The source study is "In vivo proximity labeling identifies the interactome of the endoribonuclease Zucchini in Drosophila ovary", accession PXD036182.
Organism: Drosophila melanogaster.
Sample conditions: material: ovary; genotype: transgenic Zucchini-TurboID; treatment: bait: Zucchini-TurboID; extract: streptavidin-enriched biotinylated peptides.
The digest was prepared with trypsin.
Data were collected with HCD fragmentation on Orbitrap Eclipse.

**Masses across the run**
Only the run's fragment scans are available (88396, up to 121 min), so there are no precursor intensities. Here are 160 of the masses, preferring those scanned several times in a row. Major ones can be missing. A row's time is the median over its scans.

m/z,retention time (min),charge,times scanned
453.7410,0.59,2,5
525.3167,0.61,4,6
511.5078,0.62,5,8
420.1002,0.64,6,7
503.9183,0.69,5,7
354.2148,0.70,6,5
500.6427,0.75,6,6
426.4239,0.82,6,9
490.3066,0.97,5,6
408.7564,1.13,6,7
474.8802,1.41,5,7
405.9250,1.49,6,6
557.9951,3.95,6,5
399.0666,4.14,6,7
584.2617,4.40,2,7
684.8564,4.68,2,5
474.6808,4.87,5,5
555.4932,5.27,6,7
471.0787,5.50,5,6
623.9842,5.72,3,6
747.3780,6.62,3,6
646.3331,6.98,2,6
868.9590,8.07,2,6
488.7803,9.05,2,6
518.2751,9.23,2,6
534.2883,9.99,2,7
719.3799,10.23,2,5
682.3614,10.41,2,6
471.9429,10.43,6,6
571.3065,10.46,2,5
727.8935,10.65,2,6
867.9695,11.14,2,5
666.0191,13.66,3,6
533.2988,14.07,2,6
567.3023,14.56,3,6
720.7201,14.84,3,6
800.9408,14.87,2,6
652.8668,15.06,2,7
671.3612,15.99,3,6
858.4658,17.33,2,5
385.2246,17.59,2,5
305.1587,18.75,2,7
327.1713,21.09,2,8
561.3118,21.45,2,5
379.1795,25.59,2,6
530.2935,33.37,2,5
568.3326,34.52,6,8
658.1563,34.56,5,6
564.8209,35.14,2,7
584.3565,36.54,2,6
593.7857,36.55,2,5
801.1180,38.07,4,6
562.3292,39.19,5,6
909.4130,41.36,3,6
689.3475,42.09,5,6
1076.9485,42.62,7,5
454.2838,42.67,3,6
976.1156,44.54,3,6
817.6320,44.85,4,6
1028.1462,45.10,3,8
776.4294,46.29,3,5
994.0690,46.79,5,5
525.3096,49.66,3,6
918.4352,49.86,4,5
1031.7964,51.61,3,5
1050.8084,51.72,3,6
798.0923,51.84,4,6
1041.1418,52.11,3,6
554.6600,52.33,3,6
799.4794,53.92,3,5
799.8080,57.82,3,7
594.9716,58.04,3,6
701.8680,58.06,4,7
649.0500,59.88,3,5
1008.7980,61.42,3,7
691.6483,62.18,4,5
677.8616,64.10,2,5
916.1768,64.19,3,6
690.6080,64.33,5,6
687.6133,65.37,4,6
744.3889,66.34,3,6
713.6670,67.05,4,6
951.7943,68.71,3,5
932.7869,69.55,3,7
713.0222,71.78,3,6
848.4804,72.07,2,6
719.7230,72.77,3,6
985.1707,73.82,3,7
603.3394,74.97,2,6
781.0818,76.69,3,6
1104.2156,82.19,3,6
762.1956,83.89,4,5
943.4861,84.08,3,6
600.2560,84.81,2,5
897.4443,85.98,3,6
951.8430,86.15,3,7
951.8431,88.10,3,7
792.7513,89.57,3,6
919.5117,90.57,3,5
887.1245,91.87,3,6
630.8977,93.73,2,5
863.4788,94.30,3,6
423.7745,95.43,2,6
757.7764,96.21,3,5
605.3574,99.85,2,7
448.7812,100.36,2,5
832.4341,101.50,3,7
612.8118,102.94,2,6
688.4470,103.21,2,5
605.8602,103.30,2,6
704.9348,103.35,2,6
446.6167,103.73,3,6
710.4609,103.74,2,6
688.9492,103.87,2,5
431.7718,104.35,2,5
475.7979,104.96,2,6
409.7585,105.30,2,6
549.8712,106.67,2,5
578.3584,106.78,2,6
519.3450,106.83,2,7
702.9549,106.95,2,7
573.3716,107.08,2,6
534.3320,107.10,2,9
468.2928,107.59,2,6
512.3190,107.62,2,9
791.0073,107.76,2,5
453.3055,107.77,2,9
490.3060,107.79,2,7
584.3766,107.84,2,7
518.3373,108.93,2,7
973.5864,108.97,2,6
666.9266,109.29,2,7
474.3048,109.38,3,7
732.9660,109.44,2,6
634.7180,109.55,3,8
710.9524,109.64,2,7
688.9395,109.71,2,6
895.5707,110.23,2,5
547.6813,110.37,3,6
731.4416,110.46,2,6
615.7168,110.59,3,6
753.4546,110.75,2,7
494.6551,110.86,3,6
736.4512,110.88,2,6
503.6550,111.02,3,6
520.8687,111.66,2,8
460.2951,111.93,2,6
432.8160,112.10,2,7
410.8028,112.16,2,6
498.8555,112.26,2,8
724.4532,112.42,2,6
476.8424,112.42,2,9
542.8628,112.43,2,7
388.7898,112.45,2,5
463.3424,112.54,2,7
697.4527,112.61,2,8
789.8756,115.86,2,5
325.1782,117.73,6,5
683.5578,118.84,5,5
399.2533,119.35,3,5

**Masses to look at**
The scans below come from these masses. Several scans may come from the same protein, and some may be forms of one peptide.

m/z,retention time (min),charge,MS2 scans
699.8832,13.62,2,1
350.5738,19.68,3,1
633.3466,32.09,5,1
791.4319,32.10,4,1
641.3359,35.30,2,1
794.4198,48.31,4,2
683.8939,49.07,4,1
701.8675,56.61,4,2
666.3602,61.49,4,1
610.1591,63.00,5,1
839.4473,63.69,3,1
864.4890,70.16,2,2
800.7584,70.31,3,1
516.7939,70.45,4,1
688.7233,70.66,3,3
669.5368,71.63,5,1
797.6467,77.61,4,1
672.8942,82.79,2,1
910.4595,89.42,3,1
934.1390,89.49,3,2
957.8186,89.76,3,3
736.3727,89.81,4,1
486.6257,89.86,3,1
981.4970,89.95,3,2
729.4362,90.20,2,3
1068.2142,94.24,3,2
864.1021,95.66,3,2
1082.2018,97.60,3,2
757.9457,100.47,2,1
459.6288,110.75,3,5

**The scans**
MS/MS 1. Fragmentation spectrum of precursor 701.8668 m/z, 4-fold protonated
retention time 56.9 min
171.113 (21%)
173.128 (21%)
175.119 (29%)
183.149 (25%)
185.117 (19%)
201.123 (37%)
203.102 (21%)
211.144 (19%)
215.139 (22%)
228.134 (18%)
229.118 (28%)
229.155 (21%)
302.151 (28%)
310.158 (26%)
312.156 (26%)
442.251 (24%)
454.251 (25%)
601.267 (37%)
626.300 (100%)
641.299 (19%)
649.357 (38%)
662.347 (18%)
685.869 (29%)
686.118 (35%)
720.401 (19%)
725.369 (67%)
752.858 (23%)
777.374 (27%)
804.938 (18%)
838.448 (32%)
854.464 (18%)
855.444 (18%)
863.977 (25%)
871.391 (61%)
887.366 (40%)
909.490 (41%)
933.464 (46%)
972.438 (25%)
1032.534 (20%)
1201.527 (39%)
Interpreted peaks:
871.391	y7
972.438	y8 +T
201.123	b2 +LS
312.156	b3-H2O
173.128	a2
Proposed sequence: LSEIGTSSTLRYAVQLLTPAHQMC[+57.0215]K
Confidence: possible
Source protein: RuvB-like helicase 1 (pont, Q9VH07), if the peptide is right

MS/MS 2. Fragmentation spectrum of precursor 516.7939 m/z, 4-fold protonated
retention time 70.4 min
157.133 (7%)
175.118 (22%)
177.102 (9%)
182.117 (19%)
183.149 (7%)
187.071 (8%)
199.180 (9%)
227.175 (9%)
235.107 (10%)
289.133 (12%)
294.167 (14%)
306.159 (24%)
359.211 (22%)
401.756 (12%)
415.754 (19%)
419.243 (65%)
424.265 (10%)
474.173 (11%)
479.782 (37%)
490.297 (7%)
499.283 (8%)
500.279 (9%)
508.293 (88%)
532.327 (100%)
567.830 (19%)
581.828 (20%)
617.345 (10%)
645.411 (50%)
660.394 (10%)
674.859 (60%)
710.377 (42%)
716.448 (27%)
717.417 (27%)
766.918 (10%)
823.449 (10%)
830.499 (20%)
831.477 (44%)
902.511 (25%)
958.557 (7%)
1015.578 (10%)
Interpreted peaks:
175.118	y1 +R
306.159	y2 +M
419.243	y3 +L
532.327	y4 +I
645.411	y5 +L
716.448	y6 +A
831.477	y7 +D
902.511	y8 +A
294.167	b2 +HR
660.394	b6
717.417	b7 +G
359.211	b7(2+)
830.499	b8 +I
415.754	b8(2+)
958.557	b9 +Q
479.782	b9(2+)
1015.578	b10 +G
508.293	b10(2+)
581.828	b11(2+) +F
617.345	b12(2+) +A
674.859	b13(2+) +D
710.377	b14(2+) +A
766.918	b15(2+) +L
289.133	y2-NH3
499.283	b10-H2O(2+)
187.071	AD internal
199.180	LI-CO internal
227.175	LI internal
Proposed sequence: HRPVGIGIQGFADALILMR
Confidence: confident
Source protein: Ribonucleoside-diphosphate reductase large subunit (RnrL, P48591)

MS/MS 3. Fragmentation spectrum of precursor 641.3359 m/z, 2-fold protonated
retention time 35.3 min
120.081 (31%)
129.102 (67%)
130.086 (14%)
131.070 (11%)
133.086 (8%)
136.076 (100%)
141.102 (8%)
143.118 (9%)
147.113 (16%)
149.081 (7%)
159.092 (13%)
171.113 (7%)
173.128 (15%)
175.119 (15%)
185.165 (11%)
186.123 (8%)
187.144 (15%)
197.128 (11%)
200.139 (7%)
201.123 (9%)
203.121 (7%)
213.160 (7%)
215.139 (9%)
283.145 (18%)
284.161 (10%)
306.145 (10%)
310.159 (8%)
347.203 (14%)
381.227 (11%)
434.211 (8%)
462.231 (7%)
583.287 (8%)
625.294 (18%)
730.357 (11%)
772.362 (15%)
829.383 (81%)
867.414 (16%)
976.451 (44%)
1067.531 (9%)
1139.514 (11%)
Interpreted peaks:
147.113	y1 +K
583.287	y4 +YSW
730.357	y5 +F
867.414	y6 +H
434.211	y6(2+)
1067.531	y8 +SI
215.139	b2 +LT
129.102	y1-H2O
130.086	y1-NH3
197.128	b2-H2O
284.161	b3-H2O
187.144	a2
120.081	immonium F
136.076	immonium Y
159.092	immonium W
Proposed sequence: LTSIHFYSWK
Confidence: confident
Source protein: Ribonucleoside-diphosphate reductase large subunit (RnrL, P48591)
Likely also present: AAYFGFYDTAR, charge 2, m/z 641.30; its peaks: y1 175.119, b3 306.145, y3 347.203, y4 462.231, y5 625.294, y6 772.362, y7 829.383, y8 976.451, y9 1139.514

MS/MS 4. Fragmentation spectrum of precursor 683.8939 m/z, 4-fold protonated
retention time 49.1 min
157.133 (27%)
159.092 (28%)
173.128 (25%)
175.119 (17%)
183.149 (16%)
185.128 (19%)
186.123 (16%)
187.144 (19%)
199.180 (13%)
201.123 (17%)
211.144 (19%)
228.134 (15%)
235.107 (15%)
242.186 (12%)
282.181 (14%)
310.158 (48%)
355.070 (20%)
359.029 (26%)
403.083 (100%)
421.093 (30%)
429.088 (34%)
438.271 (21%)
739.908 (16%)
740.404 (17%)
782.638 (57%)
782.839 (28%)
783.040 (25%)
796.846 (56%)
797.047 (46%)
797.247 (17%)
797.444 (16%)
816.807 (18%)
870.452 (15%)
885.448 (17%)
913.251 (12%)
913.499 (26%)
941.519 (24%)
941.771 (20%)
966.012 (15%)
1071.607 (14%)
Interpreted peaks: no ion series assigned
Proposed sequence: unidentified

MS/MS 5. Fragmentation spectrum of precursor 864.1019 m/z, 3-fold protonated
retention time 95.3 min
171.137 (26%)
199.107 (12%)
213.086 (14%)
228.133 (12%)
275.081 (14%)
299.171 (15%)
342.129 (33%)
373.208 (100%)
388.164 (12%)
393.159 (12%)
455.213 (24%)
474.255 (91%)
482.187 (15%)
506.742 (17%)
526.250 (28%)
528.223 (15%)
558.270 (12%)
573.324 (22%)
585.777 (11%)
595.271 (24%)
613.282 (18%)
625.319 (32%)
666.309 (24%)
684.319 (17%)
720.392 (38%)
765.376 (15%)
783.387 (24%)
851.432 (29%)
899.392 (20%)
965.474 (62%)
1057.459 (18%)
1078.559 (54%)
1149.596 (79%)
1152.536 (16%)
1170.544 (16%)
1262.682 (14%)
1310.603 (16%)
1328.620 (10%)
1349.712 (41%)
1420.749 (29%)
Interpreted peaks:
373.208	y3 +PEK
474.255	y4 +T
573.324	y5 +V
720.392	y6 +F
851.432	y7 +M
965.474	y8 +N
1078.559	y9 +L
1149.596	y10 +A
1262.682	y11 +I
1349.712	y12 +S
1420.749	y13 +A
613.282	b6
684.319	b7 +A
783.387	b8 +V
1057.459	b10 +C[+57.0215]N
1170.544	b11 +L
1328.620	b13 +AS
482.187	b5-H2O
595.271	b6-H2O
666.309	b7-H2O
765.376	b8-H2O
1152.536	b11-H2O
1310.603	b13-H2O
228.133	a3
199.107	TP internal
213.086	PD internal
275.081	C[+57.0215]N internal
299.171	NLA internal
342.129	PDE internal
388.164	C[+57.0215]NL internal
393.159	NMF internal
455.213	PDEI internal
526.250	PDEIA internal
625.319	PDEIAV internal
Proposed sequence: SAPDEIAVC[+57.0215]NLASIALNMFVTPEK
Confidence: confident
Source protein: Ribonucleoside-diphosphate reductase large subunit (RnrL, P48591)

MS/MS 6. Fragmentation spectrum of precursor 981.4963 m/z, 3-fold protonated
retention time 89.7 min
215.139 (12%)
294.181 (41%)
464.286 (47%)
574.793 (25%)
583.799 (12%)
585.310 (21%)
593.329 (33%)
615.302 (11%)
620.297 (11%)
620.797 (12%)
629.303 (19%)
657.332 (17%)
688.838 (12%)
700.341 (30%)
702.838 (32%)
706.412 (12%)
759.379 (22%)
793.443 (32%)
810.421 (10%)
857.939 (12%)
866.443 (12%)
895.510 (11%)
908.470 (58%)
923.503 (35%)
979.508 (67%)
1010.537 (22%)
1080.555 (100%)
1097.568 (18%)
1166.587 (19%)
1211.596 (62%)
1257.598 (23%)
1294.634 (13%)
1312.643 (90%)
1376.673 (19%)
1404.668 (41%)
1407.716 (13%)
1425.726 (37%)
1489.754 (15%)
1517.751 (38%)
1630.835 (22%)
Interpreted peaks:
294.181	y2 +FK
464.286	y4 +GI
593.329	y5 +E
706.412	y6 +I
793.443	y7 +S
908.470	y8 +D
979.508	y9 +A
1080.555	y10 +T
1211.596	y11 +M
1312.643	y12 +T
1425.726	y13 +L
585.310	b6
810.421	b8 +PQ
923.503	b9 +L
1010.537	b10 +S
1097.568	b11 +S
1257.598	b12 +C[+57.0215]
629.303	b12(2+)
1404.668	b13 +F
702.838	b13(2+)
1517.751	b14 +L
759.379	b14(2+)
1630.835	b15 +L
866.443	b16(2+) +T
1294.634	y12-H2O
1407.716	y13-H2O
620.297	b12-H2O(2+)
857.939	b16-NH3(2+)
895.510	a9
1376.673	a13
1489.754	a14
215.139	LT internal
620.797	b12-H2O(2+) isotope
Proposed sequence: AAATNRPQLSSC[+57.0215]FLLTMTADSIEGIFK
Confidence: confident
Source protein: Ribonucleoside-diphosphate reductase large subunit (RnrL, P48591)

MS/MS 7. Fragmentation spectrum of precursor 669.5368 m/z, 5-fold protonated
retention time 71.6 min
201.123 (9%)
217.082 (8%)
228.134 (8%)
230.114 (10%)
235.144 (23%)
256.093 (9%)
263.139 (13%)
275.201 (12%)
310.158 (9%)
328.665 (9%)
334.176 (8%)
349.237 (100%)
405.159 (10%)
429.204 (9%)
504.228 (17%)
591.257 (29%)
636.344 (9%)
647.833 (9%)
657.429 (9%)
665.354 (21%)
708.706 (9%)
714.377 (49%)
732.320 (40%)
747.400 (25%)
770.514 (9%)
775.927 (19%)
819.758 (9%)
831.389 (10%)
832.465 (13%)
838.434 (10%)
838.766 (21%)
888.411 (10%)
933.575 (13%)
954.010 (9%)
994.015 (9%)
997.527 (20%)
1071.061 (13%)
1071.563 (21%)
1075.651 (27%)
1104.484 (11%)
Interpreted peaks:
647.833	y10(2+)
775.927	y12(2+) +KK
832.465	y13(2+) +I
954.010	y15(2+) +NE
636.344	y15(3+)
997.527	y16(2+) +S
665.354	y16(3+)
1071.061	y17(2+) +F
714.377	y17(3+)
747.400	y18(3+) +V
838.434	y21(3+) +GSE
504.228	b4
732.320	b6 +PM
831.389	b7 +V
888.411	b8 +G
1104.484	b10 +SE
217.082	SE internal
405.159	PFC[+57.0215] internal
838.766	y21(3+) isotope
1071.563	y17(2+) isotope
Proposed sequence: VPFC[+57.0215]PMVGSEVFSNEIKKTEVLMENFRR
Confidence: probable
Source protein: RuvB-like helicase 1 (pont, Q9VH07)
Likely also present: YVAAYLLAVLGGK, charge 2, m/z 669.40; its peaks: b2 263.139, b3 334.176, y7 657.429, y8 770.514, y9 933.575, y11 1075.651

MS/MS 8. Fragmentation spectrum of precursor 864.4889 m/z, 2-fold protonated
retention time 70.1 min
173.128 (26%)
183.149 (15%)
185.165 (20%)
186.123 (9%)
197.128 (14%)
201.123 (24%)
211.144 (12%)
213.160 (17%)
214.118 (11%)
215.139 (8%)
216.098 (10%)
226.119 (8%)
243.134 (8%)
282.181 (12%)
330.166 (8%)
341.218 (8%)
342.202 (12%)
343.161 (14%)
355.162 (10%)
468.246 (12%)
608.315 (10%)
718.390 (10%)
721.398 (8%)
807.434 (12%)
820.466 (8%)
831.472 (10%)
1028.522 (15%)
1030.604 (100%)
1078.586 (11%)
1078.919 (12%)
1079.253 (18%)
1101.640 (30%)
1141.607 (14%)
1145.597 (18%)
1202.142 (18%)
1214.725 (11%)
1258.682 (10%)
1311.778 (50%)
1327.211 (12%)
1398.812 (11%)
Interpreted peaks:
608.315	y5
721.398	y6 +I
820.466	y7 +V
1030.604	y9 +PI
1101.640	y10 +A
1214.725	y11 +I
1311.778	y12 +P
1398.812	y13 +S
201.123	b2 +SL
330.166	b3 +E
173.128	a2
183.149	PI-CO internal
185.165	IV-CO internal
211.144	PI internal
213.160	IV internal
215.139	LE-CO internal
216.098	TN internal
243.134	LE internal
282.181	PIA internal
Proposed sequence: SLESPIAPIVIFATNR
Confidence: confident
Source protein: RuvB-like helicase 1 (pont, Q9VH07)

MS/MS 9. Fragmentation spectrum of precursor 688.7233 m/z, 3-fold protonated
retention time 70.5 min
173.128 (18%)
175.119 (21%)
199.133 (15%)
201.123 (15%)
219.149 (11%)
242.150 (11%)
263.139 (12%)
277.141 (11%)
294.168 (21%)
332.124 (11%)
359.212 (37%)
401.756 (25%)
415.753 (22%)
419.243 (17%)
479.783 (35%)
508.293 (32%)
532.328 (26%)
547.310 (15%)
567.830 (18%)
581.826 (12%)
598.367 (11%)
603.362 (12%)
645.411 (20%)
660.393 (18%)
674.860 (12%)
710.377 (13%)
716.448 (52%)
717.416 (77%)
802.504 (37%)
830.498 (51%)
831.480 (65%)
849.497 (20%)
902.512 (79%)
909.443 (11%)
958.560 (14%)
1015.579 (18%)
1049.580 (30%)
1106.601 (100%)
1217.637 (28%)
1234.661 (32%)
Same neutral mass as scan 2, in a different charge state and at about the same time. Shared peaks include scan 2's b14(2+), y1, y3, y4, y5, y6, y7 and y8.
Interpreted peaks:
175.119	y1 +R
419.243	y3 +LM
532.328	y4 +I
645.411	y5 +L
716.448	y6 +A
831.480	y7 +D
902.512	y8 +A
1049.580	y9 +F
1106.601	y10 +G
1234.661	y11 +Q
294.168	b2 +HR
547.310	b5 +PVG
660.393	b6 +I
717.416	b7 +G
359.212	b7(2+)
830.498	b8 +I
415.753	b8(2+)
958.560	b9 +Q
479.783	b9(2+)
1015.579	b10 +G
508.293	b10(2+)
581.826	b11(2+) +F
674.860	b13(2+) +AD
710.377	b14(2+) +A
1217.637	y11-NH3
277.141	b2-NH3
802.504	a8
242.150	IQ internal
Proposed sequence: HRPVGIGIQGFADALILMR
Confidence: confident
Source protein: Ribonucleoside-diphosphate reductase large subunit (RnrL, P48591)

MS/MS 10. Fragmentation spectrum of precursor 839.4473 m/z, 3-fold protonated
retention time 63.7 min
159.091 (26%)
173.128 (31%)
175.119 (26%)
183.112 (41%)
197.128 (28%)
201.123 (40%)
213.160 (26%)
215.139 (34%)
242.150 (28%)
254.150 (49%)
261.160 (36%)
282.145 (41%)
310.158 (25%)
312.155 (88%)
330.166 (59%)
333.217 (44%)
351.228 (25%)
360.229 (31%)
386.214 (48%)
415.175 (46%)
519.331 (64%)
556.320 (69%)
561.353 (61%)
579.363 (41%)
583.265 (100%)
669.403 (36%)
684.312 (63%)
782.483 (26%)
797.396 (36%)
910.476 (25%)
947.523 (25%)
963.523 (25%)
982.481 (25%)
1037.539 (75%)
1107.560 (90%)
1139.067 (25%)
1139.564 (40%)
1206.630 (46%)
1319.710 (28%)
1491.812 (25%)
Interpreted peaks:
415.175	y3 +HQM
583.265	y5 +PA
684.312	y6 +T
797.396	y7 +L
910.476	y8 +L
1037.539	y19(2+)
201.123	b2 +LS
330.166	b3 +E
183.112	b2-H2O
312.155	b3-H2O
173.128	a2
Proposed sequence: LSEIGTSSTLRYAVQLLTPAHQM
Confidence: probable
Source protein: RuvB-like helicase 1 (pont, Q9VH07)

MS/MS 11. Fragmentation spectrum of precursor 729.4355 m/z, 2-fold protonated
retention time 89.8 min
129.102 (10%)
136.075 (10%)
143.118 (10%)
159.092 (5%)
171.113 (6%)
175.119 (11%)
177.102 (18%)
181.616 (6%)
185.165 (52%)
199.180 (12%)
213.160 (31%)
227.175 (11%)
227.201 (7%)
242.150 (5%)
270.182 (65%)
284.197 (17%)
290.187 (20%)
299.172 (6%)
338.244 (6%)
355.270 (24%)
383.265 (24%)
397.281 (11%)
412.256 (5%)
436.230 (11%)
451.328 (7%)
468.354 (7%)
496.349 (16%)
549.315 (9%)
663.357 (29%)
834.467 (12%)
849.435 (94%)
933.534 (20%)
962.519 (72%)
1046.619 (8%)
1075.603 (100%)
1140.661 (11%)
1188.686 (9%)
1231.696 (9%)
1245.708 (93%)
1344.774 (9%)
Interpreted peaks:
175.119	y1 +R
436.230	y3 +FN
549.315	y4 +L
663.357	y5 +N
849.435	y6 +W
962.519	y7 +L
1075.603	y8 +L
1188.686	y9 +I
1245.708	y10 +G
1344.774	y11 +V
213.160	b2 +IV
270.182	b3 +G
383.265	b4 +I
496.349	b5 +L
185.165	a2
355.270	a4
468.354	a5
143.118	GI-CO internal
171.113	GI internal
199.180	IL-CO internal
227.175	IL internal
284.197	GIL internal
397.281	GILL internal
159.092	immonium W
Proposed sequence: IVGILLWNLFNR
Confidence: confident
Source protein: Putative apoptosis-inducing factor 1, mitochondrial (AIF, Q9VQ79)

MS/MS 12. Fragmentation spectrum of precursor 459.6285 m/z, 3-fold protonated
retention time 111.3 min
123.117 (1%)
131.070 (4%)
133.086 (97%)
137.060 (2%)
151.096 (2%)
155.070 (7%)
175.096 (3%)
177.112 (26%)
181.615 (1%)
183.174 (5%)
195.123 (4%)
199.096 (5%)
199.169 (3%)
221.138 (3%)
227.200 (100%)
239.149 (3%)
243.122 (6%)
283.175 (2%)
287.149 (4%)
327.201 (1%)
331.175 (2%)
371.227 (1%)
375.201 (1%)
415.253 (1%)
Interpreted peaks: no ion series assigned
Proposed sequence: no peptide assigned

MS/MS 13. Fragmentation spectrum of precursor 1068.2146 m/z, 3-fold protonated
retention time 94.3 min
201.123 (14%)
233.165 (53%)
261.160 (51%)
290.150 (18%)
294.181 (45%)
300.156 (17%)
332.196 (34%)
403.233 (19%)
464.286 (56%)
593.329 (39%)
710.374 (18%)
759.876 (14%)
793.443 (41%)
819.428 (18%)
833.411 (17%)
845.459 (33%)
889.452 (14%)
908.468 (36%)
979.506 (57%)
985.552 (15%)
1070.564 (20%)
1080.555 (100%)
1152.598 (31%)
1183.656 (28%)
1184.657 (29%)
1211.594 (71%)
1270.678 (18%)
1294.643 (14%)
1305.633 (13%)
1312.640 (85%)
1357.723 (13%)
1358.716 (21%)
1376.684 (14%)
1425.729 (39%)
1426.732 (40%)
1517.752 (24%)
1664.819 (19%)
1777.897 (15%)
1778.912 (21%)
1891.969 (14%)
Relative to scan 6, this peptide measures about 260.15 Da heavier. The peaks in common include that scan's y5, y7, y8, y9, y10, y11, y12 and y13. Shifted by that mass: scan 6's b6 to 845.459 (b8 here), b8 to 1070.564 (b10 here), b9 to 1183.656 (b11 here), b10 to 1270.678 (b12 here), b11 to 1357.723 (b13 here).
Interpreted peaks:
294.181	y2 +FK
464.286	y4 +GI
593.329	y5 +E
793.443	y7 +SI
908.468	y8 +D
979.506	y9 +A
1080.555	y10 +T
1211.594	y11 +M
1312.640	y12 +T
1425.729	y13 +L
261.160	b2 +LF
332.196	b3 +A
403.233	b4 +A
845.459	b8
1070.564	b10 +PQ
1183.656	b11 +L
1270.678	b12 +S
1357.723	b13 +S
1517.752	b14 +C[+57.0215]
1664.819	b15 +F
1777.897	b16 +L
889.452	b16(2+)
1294.643	y12-H2O
233.165	a2
201.123	LS internal
290.150	FAA internal
300.156	IEG internal
1184.657	b11 isotope
1358.716	b13 isotope
1426.732	y13 isotope
1778.912	b16 isotope
Proposed sequence: LFAAATNRPQLSSC[+57.0215]FLLTMTADSIEGIFK
Confidence: confident
Source protein: Ribonucleoside-diphosphate reductase large subunit (RnrL, P48591)

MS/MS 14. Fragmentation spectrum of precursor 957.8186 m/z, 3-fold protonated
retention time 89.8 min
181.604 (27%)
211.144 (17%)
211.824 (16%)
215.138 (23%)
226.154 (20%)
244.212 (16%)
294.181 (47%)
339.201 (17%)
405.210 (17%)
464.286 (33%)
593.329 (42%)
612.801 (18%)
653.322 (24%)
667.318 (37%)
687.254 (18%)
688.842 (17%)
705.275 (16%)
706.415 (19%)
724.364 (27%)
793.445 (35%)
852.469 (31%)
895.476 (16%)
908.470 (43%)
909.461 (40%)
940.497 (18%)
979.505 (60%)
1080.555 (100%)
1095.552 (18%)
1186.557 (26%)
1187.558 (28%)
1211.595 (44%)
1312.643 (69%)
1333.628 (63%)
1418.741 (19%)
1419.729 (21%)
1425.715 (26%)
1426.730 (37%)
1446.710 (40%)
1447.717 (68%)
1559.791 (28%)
Against scan 6, this peptide measures about 71.03 Da lighter. Recurring here: that scan's y6, y7, y8, y9, y10, y11, y12 and y13. Shifted by that mass, divided by the ion's charge: that scan's b9 to 852.469 (b8 here), b12 to 1186.557 (b11 here), b13 to 1333.628 (b12 here), b13(2+) to 667.318 (b12(2+) here), b14 to 1446.710 (b13 here).
Interpreted peaks:
294.181	y2 +FK
464.286	y4 +GI
593.329	y5 +E
706.415	y6 +I
793.445	y7 +S
908.470	y8 +D
979.505	y9 +A
1080.555	y10 +T
1211.595	y11 +M
1312.643	y12 +T
1425.715	y13 +L
852.469	b8
1186.557	b11 +SSC[+57.0215]
1333.628	b12 +F
667.318	b12(2+)
1446.710	b13 +L
1559.791	b14 +L
215.138	LT internal
339.201	PQL internal
1187.558	b11 isotope
1426.730	y13 isotope
1447.717	b13 isotope
Proposed sequence: AATNRPQLSSC[+57.0215]FLLTMTADSIEGIFK
Confidence: confident
Source protein: Ribonucleoside-diphosphate reductase large subunit (RnrL, P48591)

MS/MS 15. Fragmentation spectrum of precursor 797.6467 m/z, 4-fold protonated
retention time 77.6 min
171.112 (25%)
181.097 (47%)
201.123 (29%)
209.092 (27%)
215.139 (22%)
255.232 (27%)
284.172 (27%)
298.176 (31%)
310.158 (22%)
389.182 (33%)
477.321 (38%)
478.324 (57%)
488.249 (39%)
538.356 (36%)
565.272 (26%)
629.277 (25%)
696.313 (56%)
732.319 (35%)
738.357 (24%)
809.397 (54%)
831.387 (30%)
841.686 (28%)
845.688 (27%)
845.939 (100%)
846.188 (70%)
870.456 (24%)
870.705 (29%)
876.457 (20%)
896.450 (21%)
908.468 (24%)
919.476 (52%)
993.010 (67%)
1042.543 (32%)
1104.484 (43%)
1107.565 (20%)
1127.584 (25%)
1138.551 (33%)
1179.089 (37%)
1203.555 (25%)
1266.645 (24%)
Against scan 7, the neutral mass is about 156.09 Da lighter. Recurring here: that scan's b6, b7 and b10. Shifted by that mass, divided by the ion's charge: scan 7's y16(2+) to 919.476 (y15(2+) here), y17(2+) to 993.010 (y16(2+) here).
Interpreted peaks:
565.272	y4
696.313	y5 +M
809.397	y6 +L
908.468	y7 +V
1138.551	y9 +TE
1266.645	y10 +K
919.476	y15(2+)
993.010	y16(2+) +F
1042.543	y17(2+) +V
1179.089	y20(2+) +GSE
732.319	b6
831.387	b7 +V
1104.484	b10 +GSE
1203.555	b11 +V
Proposed sequence: VPFC[+57.0215]PMVGSEVFSNEIKKTEVLMENFR
Confidence: probable
Source protein: RuvB-like helicase 1 (pont, Q9VH07)

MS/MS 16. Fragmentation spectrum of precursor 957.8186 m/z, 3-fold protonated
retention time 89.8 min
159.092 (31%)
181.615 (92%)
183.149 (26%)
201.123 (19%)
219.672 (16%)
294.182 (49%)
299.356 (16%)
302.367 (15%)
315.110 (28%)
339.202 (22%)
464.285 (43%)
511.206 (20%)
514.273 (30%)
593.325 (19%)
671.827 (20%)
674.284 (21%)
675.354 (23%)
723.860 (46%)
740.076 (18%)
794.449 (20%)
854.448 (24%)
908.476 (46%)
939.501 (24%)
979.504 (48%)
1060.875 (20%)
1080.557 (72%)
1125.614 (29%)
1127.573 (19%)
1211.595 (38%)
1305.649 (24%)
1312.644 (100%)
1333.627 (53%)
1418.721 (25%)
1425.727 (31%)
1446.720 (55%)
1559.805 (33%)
The same precursor as scan 14 and at about the same time. The peaks in common include scan 14's y4, y5, y8, y9, y10, y11, y12 and y13.
Interpreted peaks:
294.182	y2 +FK
464.285	y4 +GI
593.325	y5 +E
908.476	y8 +DSI
979.504	y9 +A
1080.557	y10 +T
1211.595	y11 +M
1312.644	y12 +T
1425.727	y13 +L
514.273	b5
939.501	b9
1333.627	b12 +SC[+57.0215]F
1446.720	b13 +L
723.860	b13(2+)
1559.805	b14 +L
1305.649	y23-H2O(2+)
1418.721	a13
201.123	LS internal
339.202	PQL internal
Proposed sequence: AATNRPQLSSC[+57.0215]FLLTMTADSIEGIFK
Confidence: probable
Source protein: Ribonucleoside-diphosphate reductase large subunit (RnrL, P48591)

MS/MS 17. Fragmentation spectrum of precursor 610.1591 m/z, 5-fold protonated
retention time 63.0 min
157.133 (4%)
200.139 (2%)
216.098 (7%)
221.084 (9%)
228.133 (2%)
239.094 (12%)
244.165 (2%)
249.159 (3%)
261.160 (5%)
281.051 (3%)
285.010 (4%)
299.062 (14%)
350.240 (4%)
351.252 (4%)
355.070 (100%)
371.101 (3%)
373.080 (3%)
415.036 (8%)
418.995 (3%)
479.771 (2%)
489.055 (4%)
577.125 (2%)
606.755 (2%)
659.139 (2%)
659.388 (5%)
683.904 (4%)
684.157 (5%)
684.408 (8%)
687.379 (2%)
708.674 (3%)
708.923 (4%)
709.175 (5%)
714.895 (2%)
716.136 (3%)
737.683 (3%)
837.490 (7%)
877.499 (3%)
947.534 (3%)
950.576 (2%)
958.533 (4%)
Interpreted peaks:
837.490	y8
950.576	y9 +L
216.098	b2 +TN
606.755	p-NH3(5+)
Proposed sequence: TNVVQSMLARRSLTAVLQKLGVLHVGQK
Confidence: possible
Source protein: Phosphatidylinositol-3-phosphatase SAC1 (Sac1, Q9W0I6), if the peptide is right

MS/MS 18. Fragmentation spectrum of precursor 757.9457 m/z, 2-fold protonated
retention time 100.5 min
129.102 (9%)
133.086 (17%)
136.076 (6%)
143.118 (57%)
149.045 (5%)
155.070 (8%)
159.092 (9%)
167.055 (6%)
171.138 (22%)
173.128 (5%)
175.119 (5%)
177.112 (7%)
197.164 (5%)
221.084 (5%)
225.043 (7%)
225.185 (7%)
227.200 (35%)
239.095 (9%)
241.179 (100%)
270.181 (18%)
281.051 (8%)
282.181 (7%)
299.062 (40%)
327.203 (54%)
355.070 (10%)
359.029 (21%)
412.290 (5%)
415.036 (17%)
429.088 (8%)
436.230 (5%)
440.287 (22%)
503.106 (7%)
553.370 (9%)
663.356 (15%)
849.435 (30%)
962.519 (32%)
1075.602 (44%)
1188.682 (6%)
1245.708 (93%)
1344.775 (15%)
Compared with scan 11, the neutral mass is about 57.02 Da heavier. Recurring here: scan 11's y3, y5, y6, y7, y8, y9, y10 and y11. Shifted by that mass: scan 11's b2 to 270.181, b3 to 327.203, b4 to 440.287, b5 to 553.370.
Interpreted peaks:
175.119	y1 +R
436.230	y3 +FN
663.356	y5 +NL
849.435	y6 +W
962.519	y7 +L
1075.602	y8 +L
1188.682	y9 +I
1245.708	y10 +G
1344.775	y11 +V
270.181	b2 +[+57.0215]-IV
327.203	b3 +G
440.287	b4 +I
553.370	b5 +L
143.118	a1
412.290	a4
159.092	immonium W
Proposed sequence: [+57.0215]-IVGILLWNLFNR
Confidence: probable
Source protein: Putative apoptosis-inducing factor 1, mitochondrial (AIF, Q9VQ79)

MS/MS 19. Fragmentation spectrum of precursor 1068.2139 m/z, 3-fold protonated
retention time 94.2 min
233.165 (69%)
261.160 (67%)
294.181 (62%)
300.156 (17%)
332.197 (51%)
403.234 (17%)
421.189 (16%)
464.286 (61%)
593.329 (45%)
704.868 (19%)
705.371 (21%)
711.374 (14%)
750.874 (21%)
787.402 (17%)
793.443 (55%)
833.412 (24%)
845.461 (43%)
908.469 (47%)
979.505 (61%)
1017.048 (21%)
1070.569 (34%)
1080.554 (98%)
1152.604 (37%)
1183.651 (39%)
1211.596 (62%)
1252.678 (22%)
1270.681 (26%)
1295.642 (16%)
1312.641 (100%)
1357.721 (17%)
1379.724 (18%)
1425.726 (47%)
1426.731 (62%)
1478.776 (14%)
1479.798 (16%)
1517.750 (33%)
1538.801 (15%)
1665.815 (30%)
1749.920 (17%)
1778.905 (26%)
Same precursor as scan 13 and at about the same time. Recurring here: scan 13's y5, y7, y8, y9, y10, y11, y12 and y13.
Interpreted peaks:
294.181	y2 +FK
464.286	y4 +GI
593.329	y5 +E
793.443	y7 +SI
908.469	y8 +D
979.505	y9 +A
1080.554	y10 +T
1211.596	y11 +M
1312.641	y12 +T
1425.726	y13 +L
1538.801	y14 +L
261.160	b2 +LF
332.197	b3 +A
403.234	b4 +A
845.461	b8
1070.569	b10 +PQ
1183.651	b11 +L
1270.681	b12 +S
1357.721	b13 +S
1517.750	b14 +C[+57.0215]
1252.678	b12-H2O
233.165	a2
300.156	IEG internal
421.189	C[+57.0215]FL internal
1426.731	y13 isotope
Proposed sequence: LFAAATNRPQLSSC[+57.0215]FLLTMTADSIEGIFK
Confidence: confident
Source protein: Ribonucleoside-diphosphate reductase large subunit (RnrL, P48591)

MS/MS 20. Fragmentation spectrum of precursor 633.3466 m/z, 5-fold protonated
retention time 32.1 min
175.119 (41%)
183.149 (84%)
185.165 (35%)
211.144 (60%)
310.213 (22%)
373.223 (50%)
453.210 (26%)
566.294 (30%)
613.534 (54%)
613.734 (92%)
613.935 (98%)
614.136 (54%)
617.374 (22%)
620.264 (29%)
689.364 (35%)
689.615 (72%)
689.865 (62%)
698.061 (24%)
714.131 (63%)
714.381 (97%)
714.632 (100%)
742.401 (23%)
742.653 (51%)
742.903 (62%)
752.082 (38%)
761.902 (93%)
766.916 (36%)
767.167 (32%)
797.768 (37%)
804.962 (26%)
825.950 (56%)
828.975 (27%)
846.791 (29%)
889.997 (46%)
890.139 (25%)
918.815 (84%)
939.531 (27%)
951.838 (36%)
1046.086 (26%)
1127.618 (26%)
Interpreted peaks:
175.119	y1 +R
453.210	y3 +YD
566.294	y4 +I
761.902	y13(2+)
825.950	y14(2+) +K
889.997	y15(2+) +K
939.531	y16(2+) +V
1046.086	y18(2+) +NV
1127.618	y19(2+) +Y
752.082	y19(3+)
797.768	y20(3+) +H
846.791	y21(3+) +F
918.815	y23(3+) +SE
951.838	y24(3+) +V
613.534	y26(5+) +PL
310.213	b3 +VPL
613.734	y26(5+) isotope
613.935	y26(5+) 2nd isotope
614.136	y26(5+) 3rd isotope
Proposed sequence: VPLVSEFHYNVVKKNATRLNSSIIYDR
Confidence: confident
Source protein: Ribonucleoside-diphosphate reductase large subunit (RnrL, P48591)

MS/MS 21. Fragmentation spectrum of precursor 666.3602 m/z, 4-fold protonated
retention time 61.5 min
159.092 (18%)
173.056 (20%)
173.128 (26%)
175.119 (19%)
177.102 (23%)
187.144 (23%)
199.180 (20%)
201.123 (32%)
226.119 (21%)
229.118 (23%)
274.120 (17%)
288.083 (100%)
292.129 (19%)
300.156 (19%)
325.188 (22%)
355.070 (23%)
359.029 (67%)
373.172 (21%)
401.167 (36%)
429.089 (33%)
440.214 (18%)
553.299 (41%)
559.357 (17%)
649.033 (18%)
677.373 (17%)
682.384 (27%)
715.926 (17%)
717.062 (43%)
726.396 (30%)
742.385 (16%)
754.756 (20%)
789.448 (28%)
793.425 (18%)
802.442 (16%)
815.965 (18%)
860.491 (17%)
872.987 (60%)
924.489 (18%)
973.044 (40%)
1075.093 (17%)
Interpreted peaks:
715.926	y13(2+)
815.965	y15(2+) +AE
872.987	y16(2+) +N
973.044	y18(2+) +SI
649.033	y18(3+)
1075.093	y20(2+) +GF
717.062	y20(3+)
754.756	y21(3+) +L
173.056	b2 +DG
288.083	b3 +D
401.167	b4 +L
373.172	a4
274.120	GFS-H2O internal
292.129	GFS internal
300.156	IEG internal
Proposed sequence: DGDLLGFSINAEKVVFANRAIEGVK
Confidence: probable
Source protein: Large ribosomal subunit protein mL37 (CG6547-RA, B3DNM7)

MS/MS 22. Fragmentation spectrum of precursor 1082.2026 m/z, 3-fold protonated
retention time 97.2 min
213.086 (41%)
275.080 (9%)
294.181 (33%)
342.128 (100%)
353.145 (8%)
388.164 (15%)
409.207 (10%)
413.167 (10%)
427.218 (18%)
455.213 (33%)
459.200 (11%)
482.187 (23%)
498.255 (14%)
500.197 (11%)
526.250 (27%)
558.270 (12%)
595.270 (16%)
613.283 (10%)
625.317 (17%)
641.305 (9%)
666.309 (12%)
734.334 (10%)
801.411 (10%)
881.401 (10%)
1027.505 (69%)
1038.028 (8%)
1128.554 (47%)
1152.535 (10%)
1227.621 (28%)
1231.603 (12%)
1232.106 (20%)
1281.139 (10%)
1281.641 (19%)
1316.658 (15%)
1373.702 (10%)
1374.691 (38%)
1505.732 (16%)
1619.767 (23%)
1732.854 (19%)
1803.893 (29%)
Against scan 5, this peptide measures about 654.30 Da heavier. Shared peaks include that scan's b6. Shifted by that mass: that scan's y3 to 1027.505 (y8 here), y4 to 1128.554 (y9 here), y5 to 1227.621 (y10 here), y6 to 1374.691 (y11 here), y7 to 1505.732 (y12 here).
Interpreted peaks:
294.181	y2 +FK
409.207	y3 +D
801.411	y6 +KTY
1027.505	y8 +PE
1128.554	y9 +T
1227.621	y10 +V
1374.691	y11 +F
1505.732	y12 +M
1619.767	y13 +N
1732.854	y14 +L
1803.893	y15 +A
1038.028	y18(2+) +ASI
1231.603	y21(2+) +C[+57.0215]NL
1281.139	y22(2+) +V
1316.658	y23(2+) +A
500.197	b5
613.283	b6 +I
353.145	b4-H2O
482.187	b5-H2O
595.270	b6-H2O
666.309	b7-H2O
1152.535	b11-H2O
213.086	PD internal
275.080	C[+57.0215]N internal
342.128	PDE internal
388.164	C[+57.0215]NL internal
413.167	APDE internal
427.218	VTPE internal
455.213	PDEI internal
459.200	C[+57.0215]NLA internal
526.250	PDEIA internal
625.317	PDEIAV internal
734.334	PEKTYD internal
1232.106	y21(2+) isotope
1281.641	y22(2+) isotope
Proposed sequence: SAPDEIAVC[+57.0215]NLASIALNMFVTPEKTYDFK
Confidence: confident
Source protein: Ribonucleoside-diphosphate reductase large subunit (RnrL, P48591)

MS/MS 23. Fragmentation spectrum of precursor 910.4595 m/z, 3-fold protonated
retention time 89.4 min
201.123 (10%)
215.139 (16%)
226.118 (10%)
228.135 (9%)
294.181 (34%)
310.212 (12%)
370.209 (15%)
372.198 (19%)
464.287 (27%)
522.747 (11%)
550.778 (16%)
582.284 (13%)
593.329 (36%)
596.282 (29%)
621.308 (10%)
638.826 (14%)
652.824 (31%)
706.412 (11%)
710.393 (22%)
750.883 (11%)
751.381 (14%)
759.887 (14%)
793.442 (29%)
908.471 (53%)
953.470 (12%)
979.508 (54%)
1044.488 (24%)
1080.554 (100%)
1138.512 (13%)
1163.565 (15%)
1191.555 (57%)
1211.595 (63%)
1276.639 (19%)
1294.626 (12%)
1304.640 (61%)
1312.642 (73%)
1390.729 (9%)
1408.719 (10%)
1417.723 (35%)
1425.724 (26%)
Against scan 14, the neutral mass is about 142.08 Da lighter. Shared peaks include that scan's y6, y7, y8, y9, y10, y11, y12 and y13. Shifted by that mass, divided by the ion's charge: that scan's b8 to 710.393 (b6 here), b11 to 1044.488 (b9 here), b12 to 1191.555 (b10 here), b12(2+) to 596.282 (b10(2+) here), b13 to 1304.640 (b11 here).
Interpreted peaks:
294.181	y2 +FK
464.287	y4 +GI
593.329	y5 +E
706.412	y6 +I
793.442	y7 +S
908.471	y8 +D
979.508	y9 +A
1080.554	y10 +T
1211.595	y11 +M
1312.642	y12 +T
1425.724	y13 +L
372.198	b3 +TNR
710.393	b6 +PQL
1044.488	b9 +SSC[+57.0215]
522.747	b9(2+)
1191.555	b10 +F
596.282	b10(2+)
1304.640	b11 +L
652.824	b11(2+)
1417.723	b12 +L
759.887	b13(2+) +T
1294.626	y12-H2O
750.883	b13-H2O(2+)
751.381	b13-NH3(2+)
1163.565	a10
1276.639	a11
201.123	LS internal
215.139	LT internal
226.118	PQ internal
Proposed sequence: TNRPQLSSC[+57.0215]FLLTMTADSIEGIFK
Confidence: confident
Source protein: Ribonucleoside-diphosphate reductase large subunit (RnrL, P48591)

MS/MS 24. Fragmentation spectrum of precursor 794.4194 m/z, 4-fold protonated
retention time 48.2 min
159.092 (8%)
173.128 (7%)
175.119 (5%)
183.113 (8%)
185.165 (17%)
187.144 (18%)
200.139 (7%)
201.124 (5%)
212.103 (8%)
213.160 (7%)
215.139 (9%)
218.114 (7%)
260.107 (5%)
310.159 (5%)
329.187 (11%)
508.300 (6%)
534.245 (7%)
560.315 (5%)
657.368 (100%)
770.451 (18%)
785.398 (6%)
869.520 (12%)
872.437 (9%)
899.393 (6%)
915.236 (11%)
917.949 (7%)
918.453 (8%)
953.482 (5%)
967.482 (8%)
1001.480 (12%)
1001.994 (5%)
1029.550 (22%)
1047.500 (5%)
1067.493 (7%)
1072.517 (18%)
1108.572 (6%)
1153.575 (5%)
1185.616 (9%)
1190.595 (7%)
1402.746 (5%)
Interpreted peaks:
175.119	y1 +R
560.315	y5
657.368	y6 +P
329.187	y6(2+)
770.451	y7 +I
869.520	y8 +V
1029.550	y9 +C[+57.0215]
213.160	b2 +VL
1402.746	b12
1153.575	b20(2+)
1185.616	y21-H2O(2+)
185.165	a2
173.128	LS-CO internal
183.113	LS-H2O internal
200.139	AK internal
201.124	LS internal
212.103	PN internal
260.107	VC[+57.0215] internal
159.092	immonium W
Proposed sequence: VLPNYLSRWTTAKMEAQGVC[+57.0215]VIPNASIR
Confidence: probable
Source protein: Putative apoptosis-inducing factor 1, mitochondrial (AIF, Q9VQ79)

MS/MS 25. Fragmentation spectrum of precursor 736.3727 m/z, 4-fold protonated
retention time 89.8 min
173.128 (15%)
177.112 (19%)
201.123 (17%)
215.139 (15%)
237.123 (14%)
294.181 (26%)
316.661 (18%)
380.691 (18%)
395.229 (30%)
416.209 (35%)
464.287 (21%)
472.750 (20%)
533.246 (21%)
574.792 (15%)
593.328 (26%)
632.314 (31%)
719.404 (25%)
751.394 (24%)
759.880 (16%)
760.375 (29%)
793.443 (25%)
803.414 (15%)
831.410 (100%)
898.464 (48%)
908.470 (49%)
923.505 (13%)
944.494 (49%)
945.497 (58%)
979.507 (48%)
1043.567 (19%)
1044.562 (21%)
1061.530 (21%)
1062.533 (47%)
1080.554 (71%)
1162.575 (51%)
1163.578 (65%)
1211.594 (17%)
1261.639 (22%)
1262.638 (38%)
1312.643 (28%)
The same neutral mass as scan 6, at another charge and at about the same time. Shared peaks include scan 6's y4, y5, y7, y8, y9, y10, y11 and y12.
Interpreted peaks:
294.181	y2 +FK
464.287	y4 +GI
593.328	y5 +E
793.443	y7 +SI
908.470	y8 +D
979.507	y9 +A
1080.554	y10 +T
1211.594	y11 +M
1312.643	y12 +T
923.505	b9
Proposed sequence: AAATNRPQLSSC[+57.0215]FLLTMTADSIEGIFK
Confidence: probable
Source protein: Ribonucleoside-diphosphate reductase large subunit (RnrL, P48591)

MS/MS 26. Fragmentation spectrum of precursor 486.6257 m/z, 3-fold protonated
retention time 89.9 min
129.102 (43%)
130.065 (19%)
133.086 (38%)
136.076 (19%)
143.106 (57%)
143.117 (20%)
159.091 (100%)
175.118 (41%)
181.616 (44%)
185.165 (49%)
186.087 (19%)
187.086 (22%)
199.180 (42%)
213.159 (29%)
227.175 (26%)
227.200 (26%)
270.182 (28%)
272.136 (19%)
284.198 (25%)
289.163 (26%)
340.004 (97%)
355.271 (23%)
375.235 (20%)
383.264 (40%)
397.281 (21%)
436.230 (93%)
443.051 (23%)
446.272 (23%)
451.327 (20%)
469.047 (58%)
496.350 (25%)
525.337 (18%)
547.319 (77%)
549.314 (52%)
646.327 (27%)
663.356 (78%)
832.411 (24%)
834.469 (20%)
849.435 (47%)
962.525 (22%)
The same neutral mass as scan 11, at another charge and at about the same time. The peaks in common include that scan's b4, b5, y1, y3, y4, y5, y6 and y7.
Interpreted peaks:
175.118	y1 +R
289.163	y2 +N
436.230	y3 +F
549.314	y4 +L
663.356	y5 +N
849.435	y6 +W
962.525	y7 +L
213.159	b2 +IV
270.182	b3 +G
383.264	b4 +I
496.350	b5 +L
272.136	y2-NH3
646.327	y5-NH3
832.411	y6-NH3
185.165	a2
355.271	a4
199.180	IL-CO internal
227.175	IL internal
284.198	GIL internal
397.281	GILL internal
159.091	immonium W
Proposed sequence: IVGILLWNLFNR
Confidence: confident
Source protein: Putative apoptosis-inducing factor 1, mitochondrial (AIF, Q9VQ79)

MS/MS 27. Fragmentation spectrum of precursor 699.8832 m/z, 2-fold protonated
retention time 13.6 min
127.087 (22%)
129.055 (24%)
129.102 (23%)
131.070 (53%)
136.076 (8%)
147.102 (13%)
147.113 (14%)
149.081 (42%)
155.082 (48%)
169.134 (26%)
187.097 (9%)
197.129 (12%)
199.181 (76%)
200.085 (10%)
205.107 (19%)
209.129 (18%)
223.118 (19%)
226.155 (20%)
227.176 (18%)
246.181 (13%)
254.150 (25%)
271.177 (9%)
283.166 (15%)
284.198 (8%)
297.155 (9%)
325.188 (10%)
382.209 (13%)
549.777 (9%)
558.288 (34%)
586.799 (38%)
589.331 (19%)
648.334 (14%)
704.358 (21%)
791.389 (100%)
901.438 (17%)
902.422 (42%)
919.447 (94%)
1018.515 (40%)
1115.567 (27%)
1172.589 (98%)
Interpreted peaks:
147.113	y1 +K
246.181	y2 +V
589.331	y5 +NTQ
704.358	y6 +D
791.389	y7 +S
919.447	y8 +Q
1018.515	y9 +V
1115.567	y10 +P
558.288	y10(2+)
1172.589	y11 +G
586.799	y11(2+)
227.176	b2 +LI
284.198	b3 +G
129.102	y1-H2O
901.438	y8-H2O
902.422	y8-NH3
549.777	y10-NH3(2+)
199.181	a2
127.087	GP-CO internal
155.082	GP internal
169.134	PV-CO internal
197.129	PV internal
254.150	GPV internal
325.188	PVQ internal
382.209	GPVQ internal
Proposed sequence: LIGPVQSDNTQVK
Confidence: confident
Source protein: Extracellular superoxide dismutase [Cu-Zn] (Sod3, Q7JR71)

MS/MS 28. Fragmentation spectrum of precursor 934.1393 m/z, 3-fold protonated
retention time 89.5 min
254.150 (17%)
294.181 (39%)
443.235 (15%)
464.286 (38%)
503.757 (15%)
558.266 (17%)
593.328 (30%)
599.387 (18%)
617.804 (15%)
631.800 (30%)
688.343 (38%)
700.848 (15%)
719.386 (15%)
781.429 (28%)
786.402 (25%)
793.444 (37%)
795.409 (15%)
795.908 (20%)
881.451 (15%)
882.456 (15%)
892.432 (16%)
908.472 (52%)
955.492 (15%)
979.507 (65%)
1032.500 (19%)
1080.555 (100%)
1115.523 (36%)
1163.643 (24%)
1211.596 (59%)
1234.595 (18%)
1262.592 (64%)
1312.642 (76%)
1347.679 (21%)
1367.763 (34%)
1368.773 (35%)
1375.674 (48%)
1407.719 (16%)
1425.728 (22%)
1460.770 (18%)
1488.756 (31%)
Against scan 14, this peptide measures about 71.04 Da lighter. Shared peaks include that scan's y5, y7, y8, y9, y10, y11, y12 and y13. Moved by the same mass, divided by the ion's charge: that scan's b8 to 781.429 (b7 here), b11 to 1115.523 (b10 here), b12 to 1262.592 (b11 here), b12(2+) to 631.800 (b11(2+) here), b13 to 1375.674 (b12 here).
Interpreted peaks:
294.181	y2 +FK
464.286	y4 +GI
593.328	y5 +E
793.444	y7 +SI
908.472	y8 +D
979.507	y9 +A
1080.555	y10 +T
1211.596	y11 +M
1312.642	y12 +T
1425.728	y13 +L
443.235	b4
781.429	b7 +PQL
955.492	b9 +SS
1115.523	b10 +C[+57.0215]
558.266	b10(2+)
1262.592	b11 +F
631.800	b11(2+)
1375.674	b12 +L
688.343	b12(2+)
1488.756	b13 +L
795.409	b14(2+) +T
1407.719	y13-H2O
786.402	b14-H2O(2+)
1234.595	a11
1347.679	a12
1460.770	a13
795.908	b14(2+) isotope
Proposed sequence: ATNRPQLSSC[+57.0215]FLLTMTADSIEGIFK
Confidence: confident
Source protein: Ribonucleoside-diphosphate reductase large subunit (RnrL, P48591)

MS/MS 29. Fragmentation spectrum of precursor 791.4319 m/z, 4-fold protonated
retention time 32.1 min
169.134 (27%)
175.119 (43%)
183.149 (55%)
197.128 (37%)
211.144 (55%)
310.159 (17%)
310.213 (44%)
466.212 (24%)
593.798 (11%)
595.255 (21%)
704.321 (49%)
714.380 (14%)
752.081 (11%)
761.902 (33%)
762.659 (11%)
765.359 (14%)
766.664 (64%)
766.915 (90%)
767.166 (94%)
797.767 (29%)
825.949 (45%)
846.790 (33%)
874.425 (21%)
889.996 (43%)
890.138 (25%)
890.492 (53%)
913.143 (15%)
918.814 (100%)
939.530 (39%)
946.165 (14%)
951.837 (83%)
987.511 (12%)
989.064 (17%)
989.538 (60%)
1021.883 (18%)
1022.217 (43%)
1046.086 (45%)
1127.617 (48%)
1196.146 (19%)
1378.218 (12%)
The same neutral mass as scan 20, at another charge and at about the same time. The peaks in common include that scan's y16(2+), y18(2+), y19(2+), y19(3+), y20(3+), y21(3+), y23(3+) and y24(3+).
Interpreted peaks:
175.119	y1 +R
761.902	y13(2+)
825.949	y14(2+) +K
889.996	y15(2+) +K
939.530	y16(2+) +V
989.064	y17(2+) +V
1046.086	y18(2+) +N
1127.617	y19(2+) +Y
752.081	y19(3+)
1196.146	y20(2+) +H
797.767	y20(3+)
846.790	y21(3+) +F
918.814	y23(3+) +SE
951.837	y24(3+) +V
989.538	y25(3+) +L
1021.883	y26(3+) +P
766.664	y26(4+)
197.128	b2 +VP
310.213	b3 +L
593.798	b10(2+)
169.134	a2
183.149	PL-CO internal
211.144	PL internal
766.915	y26(4+) isotope
767.166	y26(4+) 2nd isotope
890.492	y15(2+) isotope
1022.217	y26(3+) isotope
Proposed sequence: VPLVSEFHYNVVKKNATRLNSSIIYDR
Confidence: confident
Source protein: Ribonucleoside-diphosphate reductase large subunit (RnrL, P48591)

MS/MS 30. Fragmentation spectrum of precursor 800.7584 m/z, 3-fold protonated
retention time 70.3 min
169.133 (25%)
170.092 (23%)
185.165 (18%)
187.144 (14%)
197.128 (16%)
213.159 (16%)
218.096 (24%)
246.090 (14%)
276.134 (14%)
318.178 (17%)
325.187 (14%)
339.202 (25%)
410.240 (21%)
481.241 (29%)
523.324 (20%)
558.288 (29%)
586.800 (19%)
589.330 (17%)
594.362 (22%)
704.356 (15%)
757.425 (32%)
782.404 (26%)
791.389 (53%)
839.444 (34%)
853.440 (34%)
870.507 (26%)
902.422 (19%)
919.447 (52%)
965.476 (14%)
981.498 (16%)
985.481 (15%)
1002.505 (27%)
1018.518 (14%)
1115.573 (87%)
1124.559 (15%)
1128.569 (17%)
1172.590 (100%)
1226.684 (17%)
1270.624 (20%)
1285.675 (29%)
Compared with scan 27, the neutral mass is about 1001.50 Da heavier. Shared peaks include that scan's y5, y6, y7, y8, y9, y10(2+), y11 and y11(2+).
Interpreted peaks:
589.330	y5
704.356	y6 +D
791.389	y7 +S
919.447	y8 +Q
1018.518	y9 +V
558.288	y10(2+) +P
1172.590	y11 +G
586.800	y11(2+)
246.090	b2 +NM
839.444	b8
1002.505	b9 +Y
902.422	y8-NH3
985.481	b9-NH3
218.096	a2
169.133	PV-CO internal
197.128	PV internal
325.187	PVQ internal
339.202	PIQ internal
410.240	PIQA internal
523.324	PIQAI internal
594.362	PIQAIA internal
Proposed sequence: NMPIQAIAYLIGPVQSDNTQVK
Confidence: confident
Source protein: Extracellular superoxide dismutase [Cu-Zn] (Sod3, Q7JR71)
Likely also present: ATTFRQIMSSFFQASTIYGNK, charge 3, m/z 800.07; its peaks: y3 318.178, y4 481.241, y7 782.404, y8 853.440, y9 981.498, y10 1128.569, b11 1270.624

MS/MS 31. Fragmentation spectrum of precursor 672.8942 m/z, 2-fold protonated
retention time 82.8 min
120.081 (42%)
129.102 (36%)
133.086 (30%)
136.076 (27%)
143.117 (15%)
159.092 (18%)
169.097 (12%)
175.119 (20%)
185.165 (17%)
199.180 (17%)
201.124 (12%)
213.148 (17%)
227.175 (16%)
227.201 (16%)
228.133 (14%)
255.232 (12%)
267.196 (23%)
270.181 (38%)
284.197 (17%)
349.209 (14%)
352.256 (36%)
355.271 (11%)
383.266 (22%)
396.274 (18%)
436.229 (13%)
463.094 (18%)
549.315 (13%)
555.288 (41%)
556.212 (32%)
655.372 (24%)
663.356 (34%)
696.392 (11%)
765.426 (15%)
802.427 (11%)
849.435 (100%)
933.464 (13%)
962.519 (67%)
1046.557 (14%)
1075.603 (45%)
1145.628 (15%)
Compared with scan 26, this peptide measures about 113.08 Da lighter. The peaks in common include that scan's y1, y3, y4, y5, y6 and y7. Moved by the same mass: that scan's b4 to 270.181 (b3 here), b5 to 383.266 (b4 here).
Interpreted peaks:
175.119	y1 +R
436.229	y3 +FN
549.315	y4 +L
663.356	y5 +N
849.435	y6 +W
962.519	y7 +L
1075.603	y8 +L
270.181	b3 +VGI
383.266	b4 +L
129.102	a2
355.271	a4
199.180	IL-CO internal
227.175	IL internal
228.133	NL internal
284.197	GIL internal
120.081	immonium F
159.092	immonium W
Proposed sequence: VGILLWNLFNR
Confidence: confident
Source protein: Putative apoptosis-inducing factor 1, mitochondrial (AIF, Q9VQ79)

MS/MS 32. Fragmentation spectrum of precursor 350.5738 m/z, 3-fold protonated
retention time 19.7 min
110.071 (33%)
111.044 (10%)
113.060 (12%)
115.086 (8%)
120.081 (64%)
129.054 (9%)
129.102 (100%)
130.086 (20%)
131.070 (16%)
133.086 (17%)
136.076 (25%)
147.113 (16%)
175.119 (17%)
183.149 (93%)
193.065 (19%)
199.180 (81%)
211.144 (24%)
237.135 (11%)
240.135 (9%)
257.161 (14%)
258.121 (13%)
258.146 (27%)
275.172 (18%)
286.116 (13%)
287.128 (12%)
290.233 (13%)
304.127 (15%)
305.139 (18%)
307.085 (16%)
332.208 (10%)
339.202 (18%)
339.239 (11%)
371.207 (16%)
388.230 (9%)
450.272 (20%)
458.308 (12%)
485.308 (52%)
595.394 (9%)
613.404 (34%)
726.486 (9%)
Interpreted peaks:
147.113	y1 +K
275.172	y2 +Q
485.308	y4 +PI
613.404	y5 +K
726.486	y6 +I
129.102	y1-H2O
130.086	y1-NH3
257.161	y2-H2O
258.146	y2-NH3
199.180	a2
339.202	PIQ internal
339.239	PIK internal
Proposed sequence: LIPIKPIQK
Confidence: confident
Source protein: BcDNA.GH08312 (Sap-r, Q9Y125)

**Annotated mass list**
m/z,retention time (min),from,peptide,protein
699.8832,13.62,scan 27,LIGPVQSDNTQVK,Sod3
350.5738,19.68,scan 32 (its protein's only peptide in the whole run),LIPIKPIQK,Sap-r (rests on one peptide)
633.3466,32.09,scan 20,VPLVSEFHYNVVKKNATRLNSSIIYDR,RnrL
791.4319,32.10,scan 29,VPLVSEFHYNVVKKNATRLNSSIIYDR,RnrL
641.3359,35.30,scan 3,LTSIHFYSWK,RnrL
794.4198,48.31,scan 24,VLPNYLSRWTTAKMEAQGVC[+57.0215]VIPNASIR,AIF
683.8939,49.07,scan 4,unassigned,-
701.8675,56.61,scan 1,LSEIGTSSTLRYAVQLLTPAHQMC[+57.0215]K (uncertain),"pont, if the peptide is right"
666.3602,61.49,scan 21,DGDLLGFSINAEKVVFANRAIEGVK,Large ribosomal subunit protein mL37 (B3DNM7)
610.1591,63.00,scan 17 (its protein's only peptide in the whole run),TNVVQSMLARRSLTAVLQKLGVLHVGQK (uncertain),"Sac1, if the peptide is right (rests on one peptide)"
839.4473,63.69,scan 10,LSEIGTSSTLRYAVQLLTPAHQM,pont
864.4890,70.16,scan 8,SLESPIAPIVIFATNR,pont
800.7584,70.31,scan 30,NMPIQAIAYLIGPVQSDNTQVK,Sod3
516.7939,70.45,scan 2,HRPVGIGIQGFADALILMR,RnrL
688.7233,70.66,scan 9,HRPVGIGIQGFADALILMR,RnrL
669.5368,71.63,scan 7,VPFC[+57.0215]PMVGSEVFSNEIKKTEVLMENFRR,pont
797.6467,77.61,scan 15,VPFC[+57.0215]PMVGSEVFSNEIKKTEVLMENFR,pont
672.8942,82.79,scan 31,VGILLWNLFNR,AIF
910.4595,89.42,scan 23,TNRPQLSSC[+57.0215]FLLTMTADSIEGIFK,RnrL
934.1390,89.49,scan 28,ATNRPQLSSC[+57.0215]FLLTMTADSIEGIFK,RnrL
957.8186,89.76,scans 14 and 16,AATNRPQLSSC[+57.0215]FLLTMTADSIEGIFK,RnrL
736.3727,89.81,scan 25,AAATNRPQLSSC[+57.0215]FLLTMTADSIEGIFK,RnrL
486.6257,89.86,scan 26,IVGILLWNLFNR,AIF
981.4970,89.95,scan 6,AAATNRPQLSSC[+57.0215]FLLTMTADSIEGIFK,RnrL
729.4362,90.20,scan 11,IVGILLWNLFNR,AIF
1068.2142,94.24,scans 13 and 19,LFAAATNRPQLSSC[+57.0215]FLLTMTADSIEGIFK,RnrL
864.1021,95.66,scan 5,SAPDEIAVC[+57.0215]NLASIALNMFVTPEK,RnrL
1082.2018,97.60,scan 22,SAPDEIAVC[+57.0215]NLASIALNMFVTPEKTYDFK,RnrL
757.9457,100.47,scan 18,[+57.0215]-IVGILLWNLFNR,AIF
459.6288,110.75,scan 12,unassigned,-

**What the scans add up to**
- Scans 2, 3, 5, 6, 9, 13, 14, 16, 19, 20, 22, 23, 25, 28 and 29: 10 peptides of Ribonucleoside-diphosphate reductase large subunit (RnrL, P48591). These scans cover residues 124-150, 216-244, 447-475, 509-527 and 731-740 of its 812 residues.
- Scans 7, 8, 10 and 15: 4 peptides of RuvB-like helicase 1 (pont, Q9VH07). These scans cover residues 91-118, 318-333 and 394-416 of its 456 residues. Scan 1 may belong here too.
- Scans 11, 18, 24, 26 and 31: 3 peptides of Putative apoptosis-inducing factor 1, mitochondrial (AIF, Q9VQ79). These scans cover residues 469-496 and 700-711 of its 739 residues.
- Scans 27 and 30: 2 peptides of Extracellular superoxide dismutase [Cu-Zn] (Sod3, Q7JR71). These scans cover residues 23-44 of its 181 residues.